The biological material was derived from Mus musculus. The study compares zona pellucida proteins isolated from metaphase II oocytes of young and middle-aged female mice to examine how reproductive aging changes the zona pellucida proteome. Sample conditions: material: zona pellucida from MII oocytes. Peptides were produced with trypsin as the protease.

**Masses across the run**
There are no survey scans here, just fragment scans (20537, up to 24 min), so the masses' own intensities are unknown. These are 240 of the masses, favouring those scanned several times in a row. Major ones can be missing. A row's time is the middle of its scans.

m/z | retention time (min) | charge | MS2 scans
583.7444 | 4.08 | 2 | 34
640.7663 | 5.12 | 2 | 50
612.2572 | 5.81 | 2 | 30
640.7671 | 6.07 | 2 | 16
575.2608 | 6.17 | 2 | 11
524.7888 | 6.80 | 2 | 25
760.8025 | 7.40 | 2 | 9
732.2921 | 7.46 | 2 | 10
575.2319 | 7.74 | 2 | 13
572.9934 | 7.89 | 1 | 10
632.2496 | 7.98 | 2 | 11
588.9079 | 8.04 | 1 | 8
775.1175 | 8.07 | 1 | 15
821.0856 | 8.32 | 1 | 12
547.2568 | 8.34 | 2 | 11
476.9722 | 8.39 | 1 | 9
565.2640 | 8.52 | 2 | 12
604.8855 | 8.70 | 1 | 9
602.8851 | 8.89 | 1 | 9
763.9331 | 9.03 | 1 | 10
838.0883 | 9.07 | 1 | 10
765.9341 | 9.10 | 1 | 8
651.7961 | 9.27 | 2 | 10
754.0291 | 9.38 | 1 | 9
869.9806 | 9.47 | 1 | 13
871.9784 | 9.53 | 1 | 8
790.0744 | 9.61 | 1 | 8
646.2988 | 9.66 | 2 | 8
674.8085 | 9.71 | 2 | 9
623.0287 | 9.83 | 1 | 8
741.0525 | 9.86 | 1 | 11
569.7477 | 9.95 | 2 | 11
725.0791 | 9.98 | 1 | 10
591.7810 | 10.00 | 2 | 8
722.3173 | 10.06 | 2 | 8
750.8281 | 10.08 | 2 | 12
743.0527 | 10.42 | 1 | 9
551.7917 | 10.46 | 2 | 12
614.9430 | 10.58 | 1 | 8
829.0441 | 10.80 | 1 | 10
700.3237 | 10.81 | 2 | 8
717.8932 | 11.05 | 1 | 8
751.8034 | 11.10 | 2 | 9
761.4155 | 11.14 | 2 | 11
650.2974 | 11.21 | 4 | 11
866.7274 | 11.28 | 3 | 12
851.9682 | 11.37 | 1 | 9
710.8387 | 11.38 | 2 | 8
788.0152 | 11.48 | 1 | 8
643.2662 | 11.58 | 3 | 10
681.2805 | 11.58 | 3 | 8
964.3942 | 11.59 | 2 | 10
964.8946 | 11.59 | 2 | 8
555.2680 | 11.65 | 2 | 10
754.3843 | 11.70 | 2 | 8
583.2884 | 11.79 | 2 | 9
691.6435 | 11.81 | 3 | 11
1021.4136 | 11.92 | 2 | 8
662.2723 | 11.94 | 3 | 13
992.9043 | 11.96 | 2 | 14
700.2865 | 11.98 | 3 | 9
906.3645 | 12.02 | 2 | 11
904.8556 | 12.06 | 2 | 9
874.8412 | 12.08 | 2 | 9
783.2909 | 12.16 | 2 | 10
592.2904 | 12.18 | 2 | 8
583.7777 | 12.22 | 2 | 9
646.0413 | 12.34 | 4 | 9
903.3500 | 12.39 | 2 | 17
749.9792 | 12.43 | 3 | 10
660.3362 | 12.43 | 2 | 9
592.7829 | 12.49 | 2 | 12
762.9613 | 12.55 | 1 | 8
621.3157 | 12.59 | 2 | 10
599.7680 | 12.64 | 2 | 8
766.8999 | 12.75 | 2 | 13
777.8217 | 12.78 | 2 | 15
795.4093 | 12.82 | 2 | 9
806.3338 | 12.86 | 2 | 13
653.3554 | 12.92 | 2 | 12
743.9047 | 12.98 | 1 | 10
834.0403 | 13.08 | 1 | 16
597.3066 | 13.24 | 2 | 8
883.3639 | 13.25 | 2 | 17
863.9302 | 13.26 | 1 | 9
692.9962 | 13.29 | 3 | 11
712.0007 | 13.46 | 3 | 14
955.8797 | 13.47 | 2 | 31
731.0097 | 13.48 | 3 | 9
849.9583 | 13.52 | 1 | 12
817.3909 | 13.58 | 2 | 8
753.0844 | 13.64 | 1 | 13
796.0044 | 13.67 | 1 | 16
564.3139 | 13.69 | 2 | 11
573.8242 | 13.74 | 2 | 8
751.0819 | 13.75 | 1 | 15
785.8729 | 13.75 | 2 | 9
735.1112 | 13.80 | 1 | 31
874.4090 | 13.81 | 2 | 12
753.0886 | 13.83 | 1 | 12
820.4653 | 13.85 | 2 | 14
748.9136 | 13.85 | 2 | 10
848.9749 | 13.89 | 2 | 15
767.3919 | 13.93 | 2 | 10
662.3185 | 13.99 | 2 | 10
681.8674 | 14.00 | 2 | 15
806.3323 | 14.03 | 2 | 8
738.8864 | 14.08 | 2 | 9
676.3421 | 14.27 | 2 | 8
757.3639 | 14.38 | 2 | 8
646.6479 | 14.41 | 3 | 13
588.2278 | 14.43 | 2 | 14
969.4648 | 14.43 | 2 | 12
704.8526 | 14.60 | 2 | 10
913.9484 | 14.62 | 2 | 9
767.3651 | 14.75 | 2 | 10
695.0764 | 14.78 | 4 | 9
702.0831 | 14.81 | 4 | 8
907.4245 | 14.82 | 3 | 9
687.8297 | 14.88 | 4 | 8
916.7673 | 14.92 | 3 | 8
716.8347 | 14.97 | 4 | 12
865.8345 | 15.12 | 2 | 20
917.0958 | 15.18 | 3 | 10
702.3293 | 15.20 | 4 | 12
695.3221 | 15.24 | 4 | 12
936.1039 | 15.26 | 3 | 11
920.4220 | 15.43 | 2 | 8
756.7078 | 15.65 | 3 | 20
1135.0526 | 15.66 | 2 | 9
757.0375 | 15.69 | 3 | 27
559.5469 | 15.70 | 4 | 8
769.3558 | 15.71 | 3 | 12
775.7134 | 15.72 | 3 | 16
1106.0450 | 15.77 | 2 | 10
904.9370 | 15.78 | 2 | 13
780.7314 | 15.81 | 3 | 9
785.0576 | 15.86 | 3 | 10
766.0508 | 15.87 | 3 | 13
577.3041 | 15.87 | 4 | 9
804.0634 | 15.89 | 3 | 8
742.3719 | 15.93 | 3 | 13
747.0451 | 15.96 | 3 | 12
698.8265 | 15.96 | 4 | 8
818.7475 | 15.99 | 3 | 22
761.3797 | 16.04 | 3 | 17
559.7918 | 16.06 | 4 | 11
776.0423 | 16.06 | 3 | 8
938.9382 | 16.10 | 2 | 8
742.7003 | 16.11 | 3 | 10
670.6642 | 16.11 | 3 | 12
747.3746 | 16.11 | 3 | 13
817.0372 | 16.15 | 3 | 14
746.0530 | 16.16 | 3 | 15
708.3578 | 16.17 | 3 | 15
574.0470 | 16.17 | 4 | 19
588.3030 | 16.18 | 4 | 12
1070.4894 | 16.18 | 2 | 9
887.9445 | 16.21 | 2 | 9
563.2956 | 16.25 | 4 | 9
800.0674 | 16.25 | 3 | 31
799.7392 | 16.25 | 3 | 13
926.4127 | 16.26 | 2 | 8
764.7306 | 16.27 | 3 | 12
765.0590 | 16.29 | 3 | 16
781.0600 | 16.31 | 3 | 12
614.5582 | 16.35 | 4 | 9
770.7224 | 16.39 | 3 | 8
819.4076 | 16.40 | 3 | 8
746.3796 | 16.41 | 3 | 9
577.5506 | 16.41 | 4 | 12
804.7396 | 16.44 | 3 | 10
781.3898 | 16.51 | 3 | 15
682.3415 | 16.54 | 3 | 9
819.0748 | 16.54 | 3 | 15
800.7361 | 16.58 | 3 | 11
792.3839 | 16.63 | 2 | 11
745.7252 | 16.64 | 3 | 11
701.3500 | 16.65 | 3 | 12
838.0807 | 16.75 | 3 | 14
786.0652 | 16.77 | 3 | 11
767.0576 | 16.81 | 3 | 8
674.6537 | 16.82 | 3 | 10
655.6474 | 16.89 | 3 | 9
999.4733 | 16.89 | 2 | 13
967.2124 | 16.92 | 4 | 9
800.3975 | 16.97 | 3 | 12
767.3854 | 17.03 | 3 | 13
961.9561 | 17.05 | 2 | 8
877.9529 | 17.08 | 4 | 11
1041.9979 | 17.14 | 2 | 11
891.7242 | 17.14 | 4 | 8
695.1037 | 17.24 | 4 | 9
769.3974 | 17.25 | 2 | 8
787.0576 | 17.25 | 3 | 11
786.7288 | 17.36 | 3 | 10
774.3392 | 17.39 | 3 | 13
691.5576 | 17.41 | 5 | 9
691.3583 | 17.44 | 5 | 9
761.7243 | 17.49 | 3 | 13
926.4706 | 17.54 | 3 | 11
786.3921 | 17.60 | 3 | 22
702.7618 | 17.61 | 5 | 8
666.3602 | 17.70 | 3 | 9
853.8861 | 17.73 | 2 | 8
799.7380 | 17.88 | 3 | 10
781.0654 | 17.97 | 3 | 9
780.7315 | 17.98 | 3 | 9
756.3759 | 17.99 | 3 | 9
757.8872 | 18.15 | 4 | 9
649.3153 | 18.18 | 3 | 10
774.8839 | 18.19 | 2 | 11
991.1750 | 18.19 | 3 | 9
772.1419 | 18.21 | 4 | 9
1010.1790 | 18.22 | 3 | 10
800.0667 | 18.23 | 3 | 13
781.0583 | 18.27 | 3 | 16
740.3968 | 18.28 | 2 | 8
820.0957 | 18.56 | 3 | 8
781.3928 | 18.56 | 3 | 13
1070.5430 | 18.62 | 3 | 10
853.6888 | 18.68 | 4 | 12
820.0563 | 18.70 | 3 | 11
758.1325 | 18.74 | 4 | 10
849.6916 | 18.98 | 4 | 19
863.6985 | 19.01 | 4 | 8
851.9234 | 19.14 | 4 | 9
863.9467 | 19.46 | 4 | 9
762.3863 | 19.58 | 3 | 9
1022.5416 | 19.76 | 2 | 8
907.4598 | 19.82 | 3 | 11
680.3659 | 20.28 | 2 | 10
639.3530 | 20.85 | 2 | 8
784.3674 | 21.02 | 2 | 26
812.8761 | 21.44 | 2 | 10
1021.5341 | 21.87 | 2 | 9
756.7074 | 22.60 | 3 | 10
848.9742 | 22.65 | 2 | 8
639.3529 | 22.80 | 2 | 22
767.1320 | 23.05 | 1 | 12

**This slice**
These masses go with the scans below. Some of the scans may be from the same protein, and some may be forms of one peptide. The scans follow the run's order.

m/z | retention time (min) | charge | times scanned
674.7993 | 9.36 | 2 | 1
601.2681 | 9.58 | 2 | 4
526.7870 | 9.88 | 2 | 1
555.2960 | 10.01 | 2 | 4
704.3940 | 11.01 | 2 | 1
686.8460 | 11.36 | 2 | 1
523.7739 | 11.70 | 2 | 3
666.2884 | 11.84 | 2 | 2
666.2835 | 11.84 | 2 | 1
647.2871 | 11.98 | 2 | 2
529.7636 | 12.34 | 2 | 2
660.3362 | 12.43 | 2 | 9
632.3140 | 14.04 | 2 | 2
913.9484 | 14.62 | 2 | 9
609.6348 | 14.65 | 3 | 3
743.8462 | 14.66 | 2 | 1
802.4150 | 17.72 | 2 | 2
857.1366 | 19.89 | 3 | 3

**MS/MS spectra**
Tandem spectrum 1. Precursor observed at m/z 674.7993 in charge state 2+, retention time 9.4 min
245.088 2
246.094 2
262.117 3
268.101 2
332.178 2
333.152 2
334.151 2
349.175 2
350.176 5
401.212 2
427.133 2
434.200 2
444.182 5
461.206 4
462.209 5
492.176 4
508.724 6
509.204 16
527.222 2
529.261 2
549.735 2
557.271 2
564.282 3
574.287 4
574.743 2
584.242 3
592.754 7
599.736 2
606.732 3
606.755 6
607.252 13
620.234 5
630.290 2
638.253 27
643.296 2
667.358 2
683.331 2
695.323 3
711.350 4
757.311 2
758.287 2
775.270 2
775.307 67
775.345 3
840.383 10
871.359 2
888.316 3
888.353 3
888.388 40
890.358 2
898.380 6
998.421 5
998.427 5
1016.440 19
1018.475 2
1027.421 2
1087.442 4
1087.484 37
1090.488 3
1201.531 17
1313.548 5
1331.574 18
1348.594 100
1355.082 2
Fragment assignments:
349.175	y3 +SSR
509.204	y4 +C[Carbamidomethyl]
638.253	y5 +E
775.307	y6 +H
888.388	y7 +L
1016.440	y8 +Q
508.724	y8++
1087.484	y9 +A
1201.531	y10 +N
262.117	b2 +FN
333.152	b3 +A
461.206	b4 +Q
574.287	b5 +L
711.350	b6 +H
840.383	b7 +E
1087.442	b9 +C[Carbamidomethyl]S
492.176	y4-NH3
620.234	y5-H2O
757.311	y6-H2O
758.287	y6-NH3
871.359	y7-NH3
998.427	y8-H2O
592.754	y10-NH3++
245.088	b2-NH3
444.182	b4-NH3
557.271	b5-NH3
1348.594	p
427.133	internal-HEC[Carbamidomethyl]
Rank 1: FNAQLHEC[Carbamidomethyl]SSR
Est. probability: 99%

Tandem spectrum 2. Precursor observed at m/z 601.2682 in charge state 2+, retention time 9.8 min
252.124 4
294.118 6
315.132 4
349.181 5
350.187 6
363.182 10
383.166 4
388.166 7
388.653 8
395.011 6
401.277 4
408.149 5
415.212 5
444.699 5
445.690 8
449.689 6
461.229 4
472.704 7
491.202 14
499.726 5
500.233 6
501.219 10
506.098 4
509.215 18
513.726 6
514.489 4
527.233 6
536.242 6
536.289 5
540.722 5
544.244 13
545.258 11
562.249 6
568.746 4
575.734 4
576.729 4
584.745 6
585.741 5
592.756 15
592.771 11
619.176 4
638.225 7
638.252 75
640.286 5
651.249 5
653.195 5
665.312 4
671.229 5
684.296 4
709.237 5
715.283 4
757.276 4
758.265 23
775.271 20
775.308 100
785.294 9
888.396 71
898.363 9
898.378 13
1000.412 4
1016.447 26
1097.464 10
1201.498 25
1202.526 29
Relative to scan 1, the neutral mass is about 147.06 Da lighter. Recurring here: that scan's y3, y4, y5, y6, y7 and y8.
Fragment assignments:
349.181	y3 +SSR
509.215	y4 +C[Carbamidomethyl]
638.252	y5 +E
775.308	y6 +H
388.166	y6++
888.396	y7 +L
444.699	y7++
1016.447	y8 +Q
544.244	y9++ +A
491.202	y4-H2O
499.726	y8-H2O++
592.756	p-NH3++
Rank 1: NAQLHEC[Carbamidomethyl]SSR
Est. probability: 99%

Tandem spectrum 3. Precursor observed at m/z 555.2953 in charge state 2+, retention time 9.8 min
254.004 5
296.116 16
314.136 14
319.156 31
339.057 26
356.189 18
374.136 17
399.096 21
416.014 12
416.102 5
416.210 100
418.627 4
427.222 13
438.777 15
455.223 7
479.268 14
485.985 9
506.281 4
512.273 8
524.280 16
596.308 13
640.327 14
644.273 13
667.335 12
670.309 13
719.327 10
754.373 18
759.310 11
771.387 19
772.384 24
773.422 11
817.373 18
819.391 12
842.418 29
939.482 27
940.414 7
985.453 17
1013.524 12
Fragment assignments:
319.156	y2 +D[Carbamidomethyl]K
416.210	y3 +P
771.387	y6 +NQI
939.482	y8 +PA
512.273	y4-NH3
640.327	y5-NH3
754.373	y6-NH3
773.422	b8-H2O
524.280	internal-PANQI
Rank 1: VAPANQIPD[Carbamidomethyl]K
Est. probability: 35%

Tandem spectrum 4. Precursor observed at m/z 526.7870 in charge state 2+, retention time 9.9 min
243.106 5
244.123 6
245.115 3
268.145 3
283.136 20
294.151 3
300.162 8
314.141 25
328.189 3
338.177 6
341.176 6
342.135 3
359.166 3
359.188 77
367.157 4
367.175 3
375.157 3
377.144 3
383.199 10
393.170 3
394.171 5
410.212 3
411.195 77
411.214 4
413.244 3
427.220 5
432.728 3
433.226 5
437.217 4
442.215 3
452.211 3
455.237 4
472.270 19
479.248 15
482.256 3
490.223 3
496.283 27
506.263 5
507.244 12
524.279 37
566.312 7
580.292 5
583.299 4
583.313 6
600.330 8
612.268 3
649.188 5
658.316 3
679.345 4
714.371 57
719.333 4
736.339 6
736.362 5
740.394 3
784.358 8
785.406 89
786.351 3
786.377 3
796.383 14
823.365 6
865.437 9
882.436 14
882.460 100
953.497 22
Fragment assignments:
359.188	y3 +PDK
472.270	y4 +I
600.330	y5 +Q
714.371	y6 +N
785.406	y7 +A
882.460	y8 +P
953.497	y9 +A
341.176	y3-H2O
583.299	y5-NH3
865.437	y8-NH3
432.728	y8-H2O++
243.106	internal-NQ
283.136	internal-PAN
314.141	internal-ANQ
411.195	internal-PANQ
524.279	internal-PANQI
Rank 1: VAPANQIPDK
Est. probability: 99%

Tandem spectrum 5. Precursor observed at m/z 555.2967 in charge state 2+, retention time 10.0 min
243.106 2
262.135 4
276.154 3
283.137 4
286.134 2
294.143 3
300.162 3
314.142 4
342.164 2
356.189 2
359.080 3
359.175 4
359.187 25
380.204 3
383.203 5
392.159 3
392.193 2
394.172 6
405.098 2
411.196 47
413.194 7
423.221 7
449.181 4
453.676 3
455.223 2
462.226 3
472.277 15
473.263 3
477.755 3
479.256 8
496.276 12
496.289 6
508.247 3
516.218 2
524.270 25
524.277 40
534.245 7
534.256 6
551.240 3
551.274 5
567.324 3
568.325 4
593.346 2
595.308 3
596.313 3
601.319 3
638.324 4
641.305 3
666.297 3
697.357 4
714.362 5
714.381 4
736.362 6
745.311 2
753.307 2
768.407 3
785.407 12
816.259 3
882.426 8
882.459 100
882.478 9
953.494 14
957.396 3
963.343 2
Against scan 4, this peptide measures about 57.02 Da heavier. The peaks in common include that scan's y3, y4, y6, y7, y8 and y9.
Fragment assignments:
262.135	y2 +DK
359.187	y3 +P
472.277	y4 +I
714.381	y6 +NQ
785.407	y7 +A
882.459	y8 +P
953.494	y9 +A
638.324	b6
342.164	y3-NH3
697.357	y6-NH3
283.137	internal-PAN
314.142	internal-ANQ
356.189	internal-NQI
411.196	internal-PANQ
524.277	internal-PANQI
Rank 1: [Carbamidomethyl]-VAPANQIPDK
Est. probability: 90%

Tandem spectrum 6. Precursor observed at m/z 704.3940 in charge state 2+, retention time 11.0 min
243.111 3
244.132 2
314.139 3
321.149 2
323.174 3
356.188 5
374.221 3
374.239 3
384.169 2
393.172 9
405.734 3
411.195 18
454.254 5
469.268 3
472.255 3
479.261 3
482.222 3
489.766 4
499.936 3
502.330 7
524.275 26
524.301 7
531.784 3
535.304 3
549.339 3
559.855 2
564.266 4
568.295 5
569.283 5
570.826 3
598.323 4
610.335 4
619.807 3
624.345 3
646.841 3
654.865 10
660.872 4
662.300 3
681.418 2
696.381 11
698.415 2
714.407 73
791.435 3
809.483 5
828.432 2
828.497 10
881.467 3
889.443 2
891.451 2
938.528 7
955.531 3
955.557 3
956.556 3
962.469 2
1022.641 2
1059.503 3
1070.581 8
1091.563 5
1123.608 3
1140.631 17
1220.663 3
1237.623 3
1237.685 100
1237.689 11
Compared with scan 4, the neutral mass is about 355.21 Da heavier. Shifted by that mass: that scan's y3 to 714.407 (y6 here), y5 to 955.557 (y8 here), y7 to 1140.631 (y10 here), y8 to 1237.689 (y11 here).
Fragment assignments:
374.239	y3 +LNK
502.330	y4 +K
714.407	y6 +PD
955.557	y8 +QI
535.304	y9++ +N
1140.631	y10 +A
570.826	y10++
1237.689	y11 +P
654.865	y12++ +A
791.435	b8
244.132	y2-NH3
809.483	y7-H2O
405.734	y7-NH3++
938.528	y8-NH3
469.268	y8-H2O++
1123.608	y10-NH3
1220.663	y11-NH3
610.335	y11-H2O++
889.443	b9-NH3
411.195	internal-PANQ
956.556	y8 isotope
Rank 1: VAPANQIPDKLNK
Est. probability: 99%

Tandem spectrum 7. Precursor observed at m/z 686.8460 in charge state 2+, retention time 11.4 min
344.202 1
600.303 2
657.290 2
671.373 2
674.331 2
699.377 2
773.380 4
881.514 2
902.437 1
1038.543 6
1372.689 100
Fragment assignments:
674.331	y5
902.437	y7 +EV
600.303	b5
699.377	b6 +V
1038.543	b9 +PIE
657.290	y5-NH3
344.202	a3
1372.689	p
Rank 1: TNRVEVPIEC[Carbamidomethyl]R
Est. probability: 90%

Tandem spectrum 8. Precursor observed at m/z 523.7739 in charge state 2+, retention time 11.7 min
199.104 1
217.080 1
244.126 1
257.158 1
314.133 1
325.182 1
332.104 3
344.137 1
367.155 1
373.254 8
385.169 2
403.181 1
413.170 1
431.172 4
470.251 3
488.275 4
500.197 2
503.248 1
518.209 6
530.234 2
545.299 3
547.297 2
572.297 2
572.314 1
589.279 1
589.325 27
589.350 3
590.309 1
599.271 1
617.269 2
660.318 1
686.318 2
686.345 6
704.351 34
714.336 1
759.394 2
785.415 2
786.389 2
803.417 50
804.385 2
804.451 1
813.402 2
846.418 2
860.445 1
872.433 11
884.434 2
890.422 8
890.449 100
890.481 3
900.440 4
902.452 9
Fragment assignments:
373.254	y3 +VVR
488.275	y4 +D
589.325	y5 +T
704.351	y6 +D
803.417	y7 +V
890.449	y8 +S
244.126	b2 +[Carbamidomethyl]-VS
872.433	b8
257.158	y2-NH3
572.297	y5-NH3
686.345	y6-H2O
785.415	y7-H2O
786.389	y7-NH3
325.182	b3-H2O
217.080	internal-DT
332.104	internal-DTD
403.181	internal-SVDT
431.172	internal-VDTD
Rank 1: [Carbamidomethyl]-VSVDTDVVR
Est. probability: 80%

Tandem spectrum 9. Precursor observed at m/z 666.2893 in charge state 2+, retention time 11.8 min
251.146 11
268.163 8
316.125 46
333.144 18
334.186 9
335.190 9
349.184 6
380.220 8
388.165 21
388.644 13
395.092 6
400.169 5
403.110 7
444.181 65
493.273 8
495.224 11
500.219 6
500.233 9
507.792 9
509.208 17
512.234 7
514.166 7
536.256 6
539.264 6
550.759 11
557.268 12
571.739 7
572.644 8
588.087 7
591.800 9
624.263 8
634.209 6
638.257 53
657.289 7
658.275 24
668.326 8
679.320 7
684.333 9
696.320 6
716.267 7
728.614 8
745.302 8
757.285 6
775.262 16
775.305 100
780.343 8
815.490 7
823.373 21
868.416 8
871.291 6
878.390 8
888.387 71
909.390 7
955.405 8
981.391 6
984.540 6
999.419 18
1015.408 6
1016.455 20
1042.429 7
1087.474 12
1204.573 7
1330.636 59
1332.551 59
Against scan 1, the neutral mass is about 17.02 Da lighter. Shared peaks include that scan's y3, y4, y5, y6, y7, y8 and y9. Moved by the same mass: scan 1's b3 to 316.125, b4 to 444.181, b5 to 557.268, b7 to 823.373.
Fragment assignments:
349.184	y3 +SSR
509.208	y4 +C[Carbamidomethyl]
638.257	y5 +E
775.305	y6 +H
388.165	y6++
888.387	y7 +L
1016.455	y8 +Q
1087.474	y9 +A
316.125	b3 +FN[Ammonia-loss]A
444.181	b4 +Q
557.268	b5 +L
823.373	b7 +HE
757.285	y6-H2O
999.419	y8-NH3
500.219	y8-NH3++
539.264	b5-H2O
657.289	p-H2O++
251.146	internal-LH
514.166	internal-HEC[Carbamidomethyl]S
Rank 1: FN[Ammonia-loss]AQLHEC[Carbamidomethyl]SSR
Est. probability: 70%

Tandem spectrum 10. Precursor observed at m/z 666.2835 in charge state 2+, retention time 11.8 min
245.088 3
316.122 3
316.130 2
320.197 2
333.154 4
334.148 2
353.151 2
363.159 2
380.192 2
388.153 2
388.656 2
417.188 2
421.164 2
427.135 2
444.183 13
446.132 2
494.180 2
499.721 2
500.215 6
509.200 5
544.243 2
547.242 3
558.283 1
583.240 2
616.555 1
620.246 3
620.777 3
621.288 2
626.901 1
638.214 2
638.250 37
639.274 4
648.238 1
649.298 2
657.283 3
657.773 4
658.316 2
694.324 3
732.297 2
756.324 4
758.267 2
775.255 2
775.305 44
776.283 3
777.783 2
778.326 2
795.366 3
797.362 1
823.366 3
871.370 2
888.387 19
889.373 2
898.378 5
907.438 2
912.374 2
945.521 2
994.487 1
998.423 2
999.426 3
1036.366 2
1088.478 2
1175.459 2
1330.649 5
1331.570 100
Against scan 1, the neutral mass is about 17.03 Da lighter. The peaks in common include scan 1's b3, y5, y6 and y7. Moved by the same mass, divided by the ion's charge: that scan's b4 to 444.183, b6 to 694.324, b7 to 823.366, y8 to 999.426, y8++ to 500.215.
Fragment assignments:
638.250	y5
775.305	y6 +H
388.153	y6++
888.387	y7 +L
999.426	y8 +Q[Ammonia-loss]
500.215	y8++
333.154	b3 +FNA
444.183	b4 +Q[Ammonia-loss]
694.324	b6 +LH
823.366	b7 +E
620.246	y5-H2O
871.370	y7-NH3
245.088	b2-NH3
316.130	b3-NH3
795.366	a7
657.283	p-H2O++
657.773	p-NH3++
1331.570	p
380.192	internal-LHE
427.135	internal-HEC[Carbamidomethyl]
Rank 1: FNAQ[Ammonia-loss]LHEC[Carbamidomethyl]SSR
Est. probability: 55%
Not ruled out: FN[Ammonia-loss]AQLHEC[Carbamidomethyl]SSR (confidence 15%)
The doubt is over which residue is modified.

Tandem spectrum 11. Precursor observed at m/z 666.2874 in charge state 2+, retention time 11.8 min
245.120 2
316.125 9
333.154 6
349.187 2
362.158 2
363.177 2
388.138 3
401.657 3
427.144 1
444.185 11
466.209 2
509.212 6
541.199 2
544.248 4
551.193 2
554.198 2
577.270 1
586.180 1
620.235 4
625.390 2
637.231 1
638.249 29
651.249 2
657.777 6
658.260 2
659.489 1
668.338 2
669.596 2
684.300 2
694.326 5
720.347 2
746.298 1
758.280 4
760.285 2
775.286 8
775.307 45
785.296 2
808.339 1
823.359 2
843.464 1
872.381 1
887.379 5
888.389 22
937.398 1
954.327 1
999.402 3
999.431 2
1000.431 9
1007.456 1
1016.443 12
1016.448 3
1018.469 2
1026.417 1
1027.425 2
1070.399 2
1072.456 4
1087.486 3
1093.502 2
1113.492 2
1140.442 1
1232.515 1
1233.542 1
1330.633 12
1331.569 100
Relative to scan 1, this peptide measures about 17.02 Da lighter. The peaks in common include scan 1's y4, y5, y6, y7, y8 and y9. Shifted by that mass: scan 1's b3 to 316.125, b4 to 444.185, b6 to 694.326, b7 to 823.359.
Fragment assignments:
349.187	y3 +SSR
509.212	y4 +C[Carbamidomethyl]
638.249	y5 +E
775.307	y6 +H
888.389	y7 +L
1016.448	y8 +Q
1087.486	y9 +A
544.248	y9++
316.125	b3 +FN[Ammonia-loss]A
444.185	b4 +Q
694.326	b6 +LH
823.359	b7 +E
245.120	y2-NH3
620.235	y5-H2O
758.280	y6-NH3
999.431	y8-NH3
1140.442	b10-NH3
657.777	p-NH3++
1331.569	p
Rank 1: FN[Ammonia-loss]AQLHEC[Carbamidomethyl]SSR
Est. probability: 75%

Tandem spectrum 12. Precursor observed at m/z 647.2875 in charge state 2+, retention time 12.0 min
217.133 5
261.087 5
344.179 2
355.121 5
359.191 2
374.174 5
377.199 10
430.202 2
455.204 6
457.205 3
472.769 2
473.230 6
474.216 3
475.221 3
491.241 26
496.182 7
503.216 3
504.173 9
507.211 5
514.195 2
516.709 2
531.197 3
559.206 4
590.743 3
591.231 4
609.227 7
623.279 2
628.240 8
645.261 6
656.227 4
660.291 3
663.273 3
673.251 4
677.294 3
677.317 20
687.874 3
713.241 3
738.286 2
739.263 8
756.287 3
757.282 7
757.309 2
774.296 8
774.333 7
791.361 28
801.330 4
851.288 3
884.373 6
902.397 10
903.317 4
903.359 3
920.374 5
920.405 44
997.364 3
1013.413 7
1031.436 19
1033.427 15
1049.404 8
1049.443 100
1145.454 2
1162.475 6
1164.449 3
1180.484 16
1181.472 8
Fragment assignments:
377.199	y3 +TEK
491.241	y4 +N
677.317	y5 +W
791.361	y6 +N
920.405	y7 +E
1049.443	y8 +E
1180.484	y9 +M
590.743	y9++
374.174	b3 +LME
503.216	b4 +E
359.191	y3-H2O
473.230	y4-H2O
474.216	y4-NH3
660.291	y5-NH3
774.333	y6-NH3
902.397	y7-H2O
1031.436	y8-H2O
516.709	y8-NH3++
1162.475	y9-H2O
217.133	a2
475.221	a4
261.087	internal-ME
504.173	internal-MEEN
559.206	internal-EENW
Rank 1: LMEENWNTEK
Est. probability: 99%

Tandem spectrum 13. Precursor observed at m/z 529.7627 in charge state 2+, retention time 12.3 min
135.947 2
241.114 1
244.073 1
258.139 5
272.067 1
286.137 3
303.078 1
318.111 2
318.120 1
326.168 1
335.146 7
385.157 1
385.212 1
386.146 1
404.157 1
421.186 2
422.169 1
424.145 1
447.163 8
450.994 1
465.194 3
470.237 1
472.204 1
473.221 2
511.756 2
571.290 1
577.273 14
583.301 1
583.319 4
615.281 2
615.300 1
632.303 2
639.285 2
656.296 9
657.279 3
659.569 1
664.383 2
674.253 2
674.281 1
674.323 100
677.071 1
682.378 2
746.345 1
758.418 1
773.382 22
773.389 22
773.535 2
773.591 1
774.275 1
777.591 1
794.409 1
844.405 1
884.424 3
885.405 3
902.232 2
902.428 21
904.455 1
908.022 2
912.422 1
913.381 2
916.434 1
Against scan 7, this peptide measures about 314.17 Da lighter. Recurring here: scan 7's y5 and y7. Moved by the same mass: scan 7's b5 to 286.137 (b2 here), b6 to 385.212 (b3 here).
Fragment assignments:
335.146	y2 +C[Carbamidomethyl]R
577.273	y4 +IE
674.323	y5 +P
773.389	y6 +V
902.428	y7 +E
286.137	b2 +[Carbamidomethyl]-VE
385.212	b3 +V
884.424	b7
318.120	y2-NH3
447.163	y3-NH3
885.405	y7-NH3
258.139	a2
326.168	internal-EVP
Rank 1: [Carbamidomethyl]-VEVPIEC[Carbamidomethyl]R
Est. probability: 90%

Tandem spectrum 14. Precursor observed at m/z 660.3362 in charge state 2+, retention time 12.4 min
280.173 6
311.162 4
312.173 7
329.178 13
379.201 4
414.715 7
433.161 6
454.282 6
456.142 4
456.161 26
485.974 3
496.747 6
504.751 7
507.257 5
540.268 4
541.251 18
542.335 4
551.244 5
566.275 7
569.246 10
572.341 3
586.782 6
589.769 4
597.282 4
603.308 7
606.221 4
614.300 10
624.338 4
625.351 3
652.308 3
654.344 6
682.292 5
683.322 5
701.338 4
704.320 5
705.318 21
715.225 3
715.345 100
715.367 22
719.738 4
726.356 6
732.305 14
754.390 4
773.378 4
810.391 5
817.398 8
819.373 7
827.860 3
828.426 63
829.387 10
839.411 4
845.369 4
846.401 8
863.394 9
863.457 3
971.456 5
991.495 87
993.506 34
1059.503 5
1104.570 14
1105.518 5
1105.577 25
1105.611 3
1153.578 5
Fragment assignments:
614.300	y4
715.345	y5 +T
828.426	y6 +I
414.715	y6++
991.495	y7 +Y
1104.570	y8 +L
603.308	y9++ +T
329.178	b3 +NTL
597.282	y4-NH3
311.162	b3-H2O
456.161	internal-TC[Carbamidomethyl]H[Carbamidomethyl]
569.246	internal-ITC[Carbamidomethyl]H[Carbamidomethyl]
Rank 1: NTLYITC[Carbamidomethyl]H[Carbamidomethyl]LK
Est. probability: 70%

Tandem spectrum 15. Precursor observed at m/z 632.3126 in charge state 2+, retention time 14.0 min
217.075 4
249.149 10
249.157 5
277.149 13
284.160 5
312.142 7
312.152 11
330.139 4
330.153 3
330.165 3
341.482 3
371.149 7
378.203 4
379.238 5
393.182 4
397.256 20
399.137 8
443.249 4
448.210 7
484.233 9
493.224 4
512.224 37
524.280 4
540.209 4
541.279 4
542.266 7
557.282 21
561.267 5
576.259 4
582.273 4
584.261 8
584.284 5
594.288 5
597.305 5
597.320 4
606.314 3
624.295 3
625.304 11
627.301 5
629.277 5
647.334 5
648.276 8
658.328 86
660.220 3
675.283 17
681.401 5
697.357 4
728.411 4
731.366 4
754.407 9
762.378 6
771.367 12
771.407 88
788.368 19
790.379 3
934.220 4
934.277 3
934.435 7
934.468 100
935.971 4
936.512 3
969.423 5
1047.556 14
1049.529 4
Fragment assignments:
397.256	y3 +HLK
557.282	y4 +C[Carbamidomethyl]
658.328	y5 +T
771.407	y6 +I
934.468	y7 +Y
1047.556	y8 +L
524.280	y8++
330.165	b3 +N[Deamidated]TL
493.224	b4 +Y
606.314	b5 +I
312.152	b3-H2O
512.224	internal-ITC[Carbamidomethyl]H
Rank 1: N[Deamidated]TLYITC[Carbamidomethyl]HLK
Est. probability: 95%

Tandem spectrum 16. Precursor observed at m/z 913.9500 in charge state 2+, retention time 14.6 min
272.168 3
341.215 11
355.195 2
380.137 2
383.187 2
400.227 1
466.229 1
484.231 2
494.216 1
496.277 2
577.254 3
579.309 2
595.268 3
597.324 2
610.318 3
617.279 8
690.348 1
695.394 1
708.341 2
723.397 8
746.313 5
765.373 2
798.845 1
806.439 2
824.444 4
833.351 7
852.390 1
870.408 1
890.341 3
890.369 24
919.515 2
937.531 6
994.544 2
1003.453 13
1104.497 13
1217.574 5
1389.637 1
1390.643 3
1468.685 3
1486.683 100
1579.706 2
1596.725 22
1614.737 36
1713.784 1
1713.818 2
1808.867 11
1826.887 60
Fragment assignments:
272.168	y2 +PR
400.227	y3 +Q
617.279	y5 +GC[Carbamidomethyl]
746.313	y6 +E
833.351	y7 +S
890.369	y8 +G
1003.453	y9 +L
1104.497	y10 +T
1217.574	y11 +L
1389.637	y13 +GD
1486.683	y14 +P
1614.737	y15 +Q
1713.818	y16 +V
341.215	b3 +LVQ
610.318	b6 +PGD
723.397	b7 +L
824.444	b8 +T
937.531	b9 +L
994.544	b10 +G
1468.685	y14-H2O
1596.725	y15-H2O
806.439	b8-H2O
919.515	b9-H2O
1826.887	p
383.187	internal-PGDL
Rank 1: LVQPGDLTLGSEGC[Carbamidomethyl]QPR
Est. probability: 99%

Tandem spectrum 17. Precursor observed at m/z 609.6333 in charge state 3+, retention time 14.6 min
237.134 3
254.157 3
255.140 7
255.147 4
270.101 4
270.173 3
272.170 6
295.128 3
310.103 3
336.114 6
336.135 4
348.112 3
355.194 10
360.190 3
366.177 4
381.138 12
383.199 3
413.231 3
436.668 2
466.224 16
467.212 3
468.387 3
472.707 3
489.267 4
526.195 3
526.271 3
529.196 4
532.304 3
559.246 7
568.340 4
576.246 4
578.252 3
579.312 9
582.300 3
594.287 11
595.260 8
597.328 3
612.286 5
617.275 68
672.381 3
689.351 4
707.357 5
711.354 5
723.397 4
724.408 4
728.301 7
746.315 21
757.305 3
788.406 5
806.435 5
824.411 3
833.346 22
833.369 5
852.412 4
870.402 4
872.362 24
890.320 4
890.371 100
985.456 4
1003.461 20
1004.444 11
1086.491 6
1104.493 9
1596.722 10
The same neutral mass as scan 16, in a different charge state and at about the same time. Shared peaks include scan 16's b7, y2, y5, y6, y7, y8, y9 and y10.
Fragment assignments:
272.170	y2 +PR
617.275	y5 +GC[Carbamidomethyl]Q
746.315	y6 +E
833.346	y7 +S
890.371	y8 +G
1003.461	y9 +L
1104.493	y10 +T
723.397	b7
254.157	y2-H2O
255.147	y2-NH3
383.199	y3-NH3
728.301	y6-H2O
872.362	y8-H2O
985.456	y9-H2O
1086.491	y10-H2O
1596.722	y15-H2O
806.435	b8-H2O
Rank 1: LVQPGDLTLGSEGC[Carbamidomethyl]QPR
Est. probability: 90%

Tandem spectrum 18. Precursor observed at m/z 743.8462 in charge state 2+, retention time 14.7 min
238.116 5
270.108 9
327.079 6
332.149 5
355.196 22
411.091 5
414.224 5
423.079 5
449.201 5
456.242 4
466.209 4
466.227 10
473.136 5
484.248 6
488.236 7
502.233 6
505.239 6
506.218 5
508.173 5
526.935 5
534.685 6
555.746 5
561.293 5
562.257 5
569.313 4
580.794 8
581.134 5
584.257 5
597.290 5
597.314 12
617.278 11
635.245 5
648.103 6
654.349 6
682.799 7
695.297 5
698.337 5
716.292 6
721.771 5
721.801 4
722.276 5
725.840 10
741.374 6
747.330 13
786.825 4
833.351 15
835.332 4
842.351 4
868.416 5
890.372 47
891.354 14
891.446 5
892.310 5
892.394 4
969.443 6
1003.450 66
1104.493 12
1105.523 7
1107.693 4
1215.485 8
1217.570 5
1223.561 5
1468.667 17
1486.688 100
Compared with scan 17, this peptide measures about 340.20 Da lighter. Shared peaks include scan 17's y5, y7, y8, y9 and y10.
Fragment assignments:
617.278	y5
833.351	y7 +SE
890.372	y8 +G
1003.450	y9 +L
502.233	y9++
1104.493	y10 +T
1217.570	y11 +L
270.108	b3 +PGD
484.248	b5 +LT
597.314	b6 +L
654.349	b7 +G
741.374	b8 +S
466.227	b5-H2O
456.242	a5
1486.688	p
Rank 1: PGDLTLGSEGC[Carbamidomethyl]QPR
Est. probability: 99%

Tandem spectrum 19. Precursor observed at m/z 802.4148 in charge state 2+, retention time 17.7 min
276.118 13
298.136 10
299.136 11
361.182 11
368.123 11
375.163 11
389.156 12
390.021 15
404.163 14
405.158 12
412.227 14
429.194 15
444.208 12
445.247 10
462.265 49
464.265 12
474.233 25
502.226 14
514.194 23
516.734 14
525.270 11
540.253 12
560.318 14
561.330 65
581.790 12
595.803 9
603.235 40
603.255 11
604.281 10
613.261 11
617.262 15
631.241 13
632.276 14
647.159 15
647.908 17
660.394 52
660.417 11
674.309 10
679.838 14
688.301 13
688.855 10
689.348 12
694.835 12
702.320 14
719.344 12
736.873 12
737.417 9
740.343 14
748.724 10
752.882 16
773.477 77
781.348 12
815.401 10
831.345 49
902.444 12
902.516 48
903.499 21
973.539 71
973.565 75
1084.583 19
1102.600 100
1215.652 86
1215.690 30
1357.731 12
Fragment assignments:
462.265	y4
561.330	y5 +V
660.394	y6 +V
773.477	y7 +L
902.516	y8 +E
973.565	y9 +A
1102.600	y10 +E
1215.690	y11 +L
752.882	y13++ +EC[Carbamidomethyl]
389.156	b3 +VEC[Carbamidomethyl]
502.226	b4 +L
702.320	b6 +EA
831.345	b7 +E
445.247	y4-NH3
1084.583	y10-H2O
1357.731	y12-H2O
679.838	y12-NH3++
613.261	b5-H2O
474.233	a4
674.309	a6
Rank 1: VEC[Carbamidomethyl]LEAELVVTVSR
Est. probability: 99%

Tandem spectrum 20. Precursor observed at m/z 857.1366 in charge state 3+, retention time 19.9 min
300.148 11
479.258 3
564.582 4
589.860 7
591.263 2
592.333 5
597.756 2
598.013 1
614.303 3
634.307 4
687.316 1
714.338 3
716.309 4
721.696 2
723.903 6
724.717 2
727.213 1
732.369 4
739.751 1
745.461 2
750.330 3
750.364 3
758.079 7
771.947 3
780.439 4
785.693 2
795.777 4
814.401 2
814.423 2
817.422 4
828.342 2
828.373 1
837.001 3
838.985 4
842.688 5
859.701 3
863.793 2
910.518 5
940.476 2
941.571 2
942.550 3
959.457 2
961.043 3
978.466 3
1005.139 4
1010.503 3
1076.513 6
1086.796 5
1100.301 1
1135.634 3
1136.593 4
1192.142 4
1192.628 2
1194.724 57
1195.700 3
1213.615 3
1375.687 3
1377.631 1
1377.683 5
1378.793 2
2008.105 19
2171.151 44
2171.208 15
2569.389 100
Fragment assignments:
745.461	y7
941.571	y9 +PV
1194.724	y11 +PR
723.903	y13++ +HD
780.439	y14++ +L
837.001	y15++ +L
910.518	y16++ +F
961.043	y17++ +T
2008.105	y18 +S
2171.208	y19 +Y
1135.634	y20++ +V
300.148	b3 +DAL
750.364	b7
1010.503	b9 +FL
1375.687	b12 +LHD
771.947	y14-NH3++
732.369	b7-H2O
2569.389	p
479.258	internal-LLHD
Rank 1: DALVYSTFLLHDPRPVSGLSILR
Est. probability: 99%

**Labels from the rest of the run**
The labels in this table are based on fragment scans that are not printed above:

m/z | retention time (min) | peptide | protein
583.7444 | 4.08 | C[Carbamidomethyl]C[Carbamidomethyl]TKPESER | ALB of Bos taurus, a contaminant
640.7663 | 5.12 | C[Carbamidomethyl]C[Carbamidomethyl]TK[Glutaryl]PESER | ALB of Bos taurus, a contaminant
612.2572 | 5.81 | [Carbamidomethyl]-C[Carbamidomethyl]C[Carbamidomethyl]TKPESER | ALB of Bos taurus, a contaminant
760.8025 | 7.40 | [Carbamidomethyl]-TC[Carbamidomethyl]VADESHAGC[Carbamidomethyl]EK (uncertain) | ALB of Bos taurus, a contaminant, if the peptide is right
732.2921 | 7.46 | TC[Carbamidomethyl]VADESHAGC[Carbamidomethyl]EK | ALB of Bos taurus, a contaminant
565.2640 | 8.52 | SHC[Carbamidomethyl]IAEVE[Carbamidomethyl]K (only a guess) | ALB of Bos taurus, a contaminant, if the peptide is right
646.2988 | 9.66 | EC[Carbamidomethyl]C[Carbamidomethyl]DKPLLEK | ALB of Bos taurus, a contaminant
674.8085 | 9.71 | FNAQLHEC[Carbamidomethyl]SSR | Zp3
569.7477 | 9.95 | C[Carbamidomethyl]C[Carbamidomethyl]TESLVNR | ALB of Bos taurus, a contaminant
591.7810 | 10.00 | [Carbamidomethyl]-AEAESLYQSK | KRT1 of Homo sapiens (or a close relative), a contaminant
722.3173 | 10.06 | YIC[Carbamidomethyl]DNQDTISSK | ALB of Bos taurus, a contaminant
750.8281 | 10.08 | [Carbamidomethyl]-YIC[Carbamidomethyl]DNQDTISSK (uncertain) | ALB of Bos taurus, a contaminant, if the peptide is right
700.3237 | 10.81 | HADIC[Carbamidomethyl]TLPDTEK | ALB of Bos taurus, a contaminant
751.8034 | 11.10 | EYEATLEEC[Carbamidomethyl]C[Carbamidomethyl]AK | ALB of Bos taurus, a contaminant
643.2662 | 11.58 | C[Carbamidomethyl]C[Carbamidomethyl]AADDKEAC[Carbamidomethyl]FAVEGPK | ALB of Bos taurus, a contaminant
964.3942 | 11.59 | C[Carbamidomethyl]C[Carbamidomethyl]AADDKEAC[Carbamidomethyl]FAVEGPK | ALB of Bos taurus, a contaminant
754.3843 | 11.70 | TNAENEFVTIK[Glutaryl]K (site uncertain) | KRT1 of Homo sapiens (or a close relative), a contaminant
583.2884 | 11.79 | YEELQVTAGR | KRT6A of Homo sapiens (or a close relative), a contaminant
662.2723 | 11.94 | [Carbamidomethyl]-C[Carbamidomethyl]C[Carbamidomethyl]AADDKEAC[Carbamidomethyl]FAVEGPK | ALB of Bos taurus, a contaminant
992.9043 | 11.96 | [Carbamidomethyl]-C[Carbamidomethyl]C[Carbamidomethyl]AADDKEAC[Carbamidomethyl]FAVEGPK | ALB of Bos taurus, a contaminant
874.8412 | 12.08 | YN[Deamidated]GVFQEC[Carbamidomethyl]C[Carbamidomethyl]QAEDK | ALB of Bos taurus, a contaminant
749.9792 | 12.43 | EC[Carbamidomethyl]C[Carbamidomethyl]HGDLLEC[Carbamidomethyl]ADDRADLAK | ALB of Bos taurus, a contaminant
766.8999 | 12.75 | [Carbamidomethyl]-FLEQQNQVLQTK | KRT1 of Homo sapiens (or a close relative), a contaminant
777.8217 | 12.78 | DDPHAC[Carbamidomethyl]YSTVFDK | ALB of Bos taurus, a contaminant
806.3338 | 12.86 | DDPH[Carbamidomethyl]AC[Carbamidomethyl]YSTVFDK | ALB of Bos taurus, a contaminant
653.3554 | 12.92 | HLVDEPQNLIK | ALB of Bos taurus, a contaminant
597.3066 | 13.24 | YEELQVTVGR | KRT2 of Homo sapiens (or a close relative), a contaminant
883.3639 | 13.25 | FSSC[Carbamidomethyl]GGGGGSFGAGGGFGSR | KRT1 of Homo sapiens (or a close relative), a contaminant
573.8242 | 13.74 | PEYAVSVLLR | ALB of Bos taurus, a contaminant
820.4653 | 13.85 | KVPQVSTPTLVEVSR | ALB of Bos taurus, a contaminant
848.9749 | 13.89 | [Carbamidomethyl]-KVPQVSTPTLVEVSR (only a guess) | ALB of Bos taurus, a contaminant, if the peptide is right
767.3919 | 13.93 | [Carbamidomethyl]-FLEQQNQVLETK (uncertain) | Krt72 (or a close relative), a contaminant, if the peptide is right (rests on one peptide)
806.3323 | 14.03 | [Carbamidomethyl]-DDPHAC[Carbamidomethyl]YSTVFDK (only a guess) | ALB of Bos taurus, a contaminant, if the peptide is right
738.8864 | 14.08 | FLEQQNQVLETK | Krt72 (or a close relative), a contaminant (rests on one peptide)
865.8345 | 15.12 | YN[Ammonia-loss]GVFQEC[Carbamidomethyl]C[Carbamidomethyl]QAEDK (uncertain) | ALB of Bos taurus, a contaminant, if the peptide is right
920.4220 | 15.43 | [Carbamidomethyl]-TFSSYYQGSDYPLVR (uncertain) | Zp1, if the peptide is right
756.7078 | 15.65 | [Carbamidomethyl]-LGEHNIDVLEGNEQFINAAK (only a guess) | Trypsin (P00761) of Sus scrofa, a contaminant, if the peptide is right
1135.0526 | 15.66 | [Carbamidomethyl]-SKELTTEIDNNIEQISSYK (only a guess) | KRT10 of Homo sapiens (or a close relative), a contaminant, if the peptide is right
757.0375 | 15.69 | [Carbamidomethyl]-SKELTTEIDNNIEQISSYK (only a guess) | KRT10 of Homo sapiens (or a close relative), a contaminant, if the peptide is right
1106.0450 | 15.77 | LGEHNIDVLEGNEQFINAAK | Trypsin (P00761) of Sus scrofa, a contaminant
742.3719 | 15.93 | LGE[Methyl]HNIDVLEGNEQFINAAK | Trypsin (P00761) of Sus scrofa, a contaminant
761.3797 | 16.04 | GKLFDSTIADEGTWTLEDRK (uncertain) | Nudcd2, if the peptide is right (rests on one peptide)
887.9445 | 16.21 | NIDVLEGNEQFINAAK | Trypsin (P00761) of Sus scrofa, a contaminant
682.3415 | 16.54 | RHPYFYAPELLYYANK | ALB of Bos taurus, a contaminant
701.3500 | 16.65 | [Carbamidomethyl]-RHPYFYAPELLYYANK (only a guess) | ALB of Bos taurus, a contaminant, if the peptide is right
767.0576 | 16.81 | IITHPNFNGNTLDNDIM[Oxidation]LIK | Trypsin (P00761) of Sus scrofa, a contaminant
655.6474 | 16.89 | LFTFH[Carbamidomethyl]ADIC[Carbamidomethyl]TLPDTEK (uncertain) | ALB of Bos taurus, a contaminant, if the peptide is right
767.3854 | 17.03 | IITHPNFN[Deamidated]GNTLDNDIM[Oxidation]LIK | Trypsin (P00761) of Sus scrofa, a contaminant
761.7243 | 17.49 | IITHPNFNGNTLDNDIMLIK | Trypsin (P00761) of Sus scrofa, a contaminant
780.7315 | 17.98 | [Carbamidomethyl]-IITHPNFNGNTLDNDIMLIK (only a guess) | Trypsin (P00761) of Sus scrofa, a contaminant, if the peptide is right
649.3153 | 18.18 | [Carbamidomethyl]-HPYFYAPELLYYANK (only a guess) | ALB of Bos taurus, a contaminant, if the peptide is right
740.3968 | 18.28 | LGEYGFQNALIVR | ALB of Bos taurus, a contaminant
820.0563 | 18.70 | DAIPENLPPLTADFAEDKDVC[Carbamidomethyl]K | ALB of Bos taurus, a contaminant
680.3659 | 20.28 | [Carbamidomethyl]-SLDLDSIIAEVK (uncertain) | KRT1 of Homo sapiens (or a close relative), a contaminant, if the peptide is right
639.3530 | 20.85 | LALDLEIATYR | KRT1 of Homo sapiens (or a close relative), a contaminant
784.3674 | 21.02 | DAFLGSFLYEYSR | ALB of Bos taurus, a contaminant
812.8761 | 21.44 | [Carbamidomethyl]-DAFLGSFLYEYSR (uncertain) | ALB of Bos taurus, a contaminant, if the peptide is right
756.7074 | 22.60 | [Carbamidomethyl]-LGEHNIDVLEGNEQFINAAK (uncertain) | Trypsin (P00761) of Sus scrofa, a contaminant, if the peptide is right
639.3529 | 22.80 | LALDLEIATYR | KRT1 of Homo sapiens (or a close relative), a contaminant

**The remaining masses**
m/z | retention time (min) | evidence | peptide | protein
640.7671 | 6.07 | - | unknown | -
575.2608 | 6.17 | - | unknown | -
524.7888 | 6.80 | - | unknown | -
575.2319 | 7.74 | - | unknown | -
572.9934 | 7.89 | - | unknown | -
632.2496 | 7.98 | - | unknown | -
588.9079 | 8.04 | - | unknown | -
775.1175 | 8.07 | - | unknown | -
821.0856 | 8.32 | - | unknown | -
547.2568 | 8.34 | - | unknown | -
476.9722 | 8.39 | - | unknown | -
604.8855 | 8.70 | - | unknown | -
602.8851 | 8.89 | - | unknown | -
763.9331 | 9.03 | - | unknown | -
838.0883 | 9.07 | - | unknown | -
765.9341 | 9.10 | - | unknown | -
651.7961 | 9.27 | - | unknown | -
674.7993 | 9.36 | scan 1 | FNAQLHEC[Carbamidomethyl]SSR | Zp3
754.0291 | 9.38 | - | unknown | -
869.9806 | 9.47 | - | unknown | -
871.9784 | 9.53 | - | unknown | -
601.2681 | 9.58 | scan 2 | NAQLHEC[Carbamidomethyl]SSR | Zp3
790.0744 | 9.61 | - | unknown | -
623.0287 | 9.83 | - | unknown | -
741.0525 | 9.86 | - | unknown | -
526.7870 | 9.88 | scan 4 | VAPANQIPDK | Zp3
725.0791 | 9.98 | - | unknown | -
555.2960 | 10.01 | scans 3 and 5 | [Carbamidomethyl]-VAPANQIPDK | Zp3
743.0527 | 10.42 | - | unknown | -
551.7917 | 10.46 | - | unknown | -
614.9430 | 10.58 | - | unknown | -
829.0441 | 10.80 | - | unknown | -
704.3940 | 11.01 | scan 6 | VAPANQIPDKLNK | Zp3
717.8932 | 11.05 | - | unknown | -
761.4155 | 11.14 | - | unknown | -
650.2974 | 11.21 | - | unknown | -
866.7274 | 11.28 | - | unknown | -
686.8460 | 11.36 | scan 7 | TNRVEVPIEC[Carbamidomethyl]R | Zp3
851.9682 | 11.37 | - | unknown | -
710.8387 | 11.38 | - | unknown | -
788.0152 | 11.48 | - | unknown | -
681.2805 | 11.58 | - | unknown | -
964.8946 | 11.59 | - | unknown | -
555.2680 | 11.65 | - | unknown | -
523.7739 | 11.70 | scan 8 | [Carbamidomethyl]-VSVDTDVVR (uncertain) | Zp3, if the peptide is right
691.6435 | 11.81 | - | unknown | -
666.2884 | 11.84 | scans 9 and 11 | FN[Ammonia-loss]AQLHEC[Carbamidomethyl]SSR (uncertain) | Zp3, if the peptide is right
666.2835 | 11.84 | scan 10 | FNAQ[Ammonia-loss]LHEC[Carbamidomethyl]SSR (uncertain) | Zp3, if the peptide is right
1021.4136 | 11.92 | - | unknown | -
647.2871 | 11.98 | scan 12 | LMEENWNTEK | Zp3
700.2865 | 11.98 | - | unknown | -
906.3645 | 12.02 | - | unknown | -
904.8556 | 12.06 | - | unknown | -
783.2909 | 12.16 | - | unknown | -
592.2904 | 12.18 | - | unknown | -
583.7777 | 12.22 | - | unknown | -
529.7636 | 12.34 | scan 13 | [Carbamidomethyl]-VEVPIEC[Carbamidomethyl]R | Zp3
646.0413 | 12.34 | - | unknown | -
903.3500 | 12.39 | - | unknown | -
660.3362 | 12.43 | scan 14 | NTLYITC[Carbamidomethyl]H[Carbamidomethyl]LK (uncertain) | Zp3, if the peptide is right
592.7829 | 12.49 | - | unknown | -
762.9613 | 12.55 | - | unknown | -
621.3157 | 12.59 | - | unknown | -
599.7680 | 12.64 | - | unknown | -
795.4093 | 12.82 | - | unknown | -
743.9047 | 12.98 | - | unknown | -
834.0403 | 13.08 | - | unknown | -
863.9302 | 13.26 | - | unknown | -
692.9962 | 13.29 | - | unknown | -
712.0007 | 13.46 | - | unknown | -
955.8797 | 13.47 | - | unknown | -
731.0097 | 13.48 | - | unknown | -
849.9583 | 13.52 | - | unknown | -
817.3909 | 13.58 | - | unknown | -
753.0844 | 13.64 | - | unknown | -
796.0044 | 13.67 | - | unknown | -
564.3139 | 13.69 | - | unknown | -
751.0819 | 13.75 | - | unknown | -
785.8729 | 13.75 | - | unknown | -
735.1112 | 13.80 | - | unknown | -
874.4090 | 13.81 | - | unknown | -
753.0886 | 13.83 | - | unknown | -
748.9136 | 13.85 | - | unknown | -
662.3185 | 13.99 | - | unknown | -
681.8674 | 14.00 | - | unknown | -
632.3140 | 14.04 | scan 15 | N[Deamidated]TLYITC[Carbamidomethyl]HLK | Zp3
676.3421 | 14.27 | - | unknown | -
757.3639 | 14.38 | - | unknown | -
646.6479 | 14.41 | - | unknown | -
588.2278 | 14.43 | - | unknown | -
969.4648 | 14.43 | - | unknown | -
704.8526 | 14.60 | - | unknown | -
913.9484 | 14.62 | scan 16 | LVQPGDLTLGSEGC[Carbamidomethyl]QPR | Zp3
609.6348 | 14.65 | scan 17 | LVQPGDLTLGSEGC[Carbamidomethyl]QPR | Zp3
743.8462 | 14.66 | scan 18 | PGDLTLGSEGC[Carbamidomethyl]QPR | Zp3
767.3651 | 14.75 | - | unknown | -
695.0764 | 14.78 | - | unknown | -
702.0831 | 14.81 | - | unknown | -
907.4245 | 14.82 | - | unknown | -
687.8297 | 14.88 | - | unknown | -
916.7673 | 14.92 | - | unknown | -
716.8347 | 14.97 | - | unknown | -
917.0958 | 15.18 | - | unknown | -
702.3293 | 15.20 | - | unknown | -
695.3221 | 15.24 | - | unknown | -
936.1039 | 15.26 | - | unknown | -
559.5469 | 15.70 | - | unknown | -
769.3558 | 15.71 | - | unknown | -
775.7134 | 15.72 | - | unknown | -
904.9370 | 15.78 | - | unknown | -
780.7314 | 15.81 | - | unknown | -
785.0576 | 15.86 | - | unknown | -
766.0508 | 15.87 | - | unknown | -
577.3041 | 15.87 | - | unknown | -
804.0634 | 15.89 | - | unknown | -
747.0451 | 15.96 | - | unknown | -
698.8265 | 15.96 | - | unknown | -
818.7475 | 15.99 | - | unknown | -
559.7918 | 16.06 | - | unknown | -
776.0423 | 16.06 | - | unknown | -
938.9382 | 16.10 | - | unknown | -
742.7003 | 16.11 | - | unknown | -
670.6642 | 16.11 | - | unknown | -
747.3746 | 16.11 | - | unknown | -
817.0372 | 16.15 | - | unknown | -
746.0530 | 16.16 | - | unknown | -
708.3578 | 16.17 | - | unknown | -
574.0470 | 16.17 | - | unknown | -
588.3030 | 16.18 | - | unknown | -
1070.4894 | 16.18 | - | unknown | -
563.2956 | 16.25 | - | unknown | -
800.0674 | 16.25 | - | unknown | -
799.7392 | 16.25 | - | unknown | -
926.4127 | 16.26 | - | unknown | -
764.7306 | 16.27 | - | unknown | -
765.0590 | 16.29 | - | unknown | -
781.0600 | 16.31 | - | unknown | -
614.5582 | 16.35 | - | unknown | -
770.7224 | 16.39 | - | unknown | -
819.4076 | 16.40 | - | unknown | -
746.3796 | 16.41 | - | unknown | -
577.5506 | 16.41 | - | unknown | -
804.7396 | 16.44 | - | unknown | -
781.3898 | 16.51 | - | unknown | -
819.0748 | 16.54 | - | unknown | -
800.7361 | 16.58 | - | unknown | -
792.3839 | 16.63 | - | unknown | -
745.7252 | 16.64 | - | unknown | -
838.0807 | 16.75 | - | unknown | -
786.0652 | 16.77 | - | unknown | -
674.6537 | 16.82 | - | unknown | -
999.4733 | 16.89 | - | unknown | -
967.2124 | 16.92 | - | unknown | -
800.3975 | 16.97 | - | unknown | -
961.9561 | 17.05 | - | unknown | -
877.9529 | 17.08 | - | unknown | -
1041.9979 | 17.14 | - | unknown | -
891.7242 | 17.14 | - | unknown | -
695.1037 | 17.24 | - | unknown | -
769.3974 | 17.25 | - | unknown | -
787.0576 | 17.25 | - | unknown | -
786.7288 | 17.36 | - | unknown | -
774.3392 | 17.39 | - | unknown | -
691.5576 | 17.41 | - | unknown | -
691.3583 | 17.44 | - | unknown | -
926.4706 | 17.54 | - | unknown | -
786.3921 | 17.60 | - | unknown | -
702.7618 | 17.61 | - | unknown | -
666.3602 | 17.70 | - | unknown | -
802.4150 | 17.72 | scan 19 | VEC[Carbamidomethyl]LEAELVVTVSR | Zp3
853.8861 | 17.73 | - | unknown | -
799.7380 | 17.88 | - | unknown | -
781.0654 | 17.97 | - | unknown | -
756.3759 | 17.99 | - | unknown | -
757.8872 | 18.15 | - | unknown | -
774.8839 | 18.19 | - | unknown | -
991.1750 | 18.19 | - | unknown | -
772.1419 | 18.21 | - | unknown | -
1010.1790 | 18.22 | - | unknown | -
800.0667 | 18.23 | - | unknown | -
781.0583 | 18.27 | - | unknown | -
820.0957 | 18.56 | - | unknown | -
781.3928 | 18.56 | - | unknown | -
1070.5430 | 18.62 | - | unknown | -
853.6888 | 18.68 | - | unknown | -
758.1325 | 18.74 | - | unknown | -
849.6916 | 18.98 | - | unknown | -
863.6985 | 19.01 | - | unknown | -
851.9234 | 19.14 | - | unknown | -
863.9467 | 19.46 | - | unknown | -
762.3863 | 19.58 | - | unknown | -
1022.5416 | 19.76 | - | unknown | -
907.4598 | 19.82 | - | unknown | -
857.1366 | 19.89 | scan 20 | DALVYSTFLLHDPRPVSGLSILR | Zp3
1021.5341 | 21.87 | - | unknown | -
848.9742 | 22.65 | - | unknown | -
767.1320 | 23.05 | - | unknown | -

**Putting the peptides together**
- Scans 1, 2, 4, 5, 6, 7, 12, 13, 15, 16, 17, 18, 19 and 20: 12 peptides of Zona pellucida sperm-binding protein 3 (Zp3, P10761). These scans cover residues 44-57, 65-81, 91-101, 107-140, 175-184 and 277-299 of its 424 residues. Scans 3, 8, 9, 10, 11 and 14 may belong here too.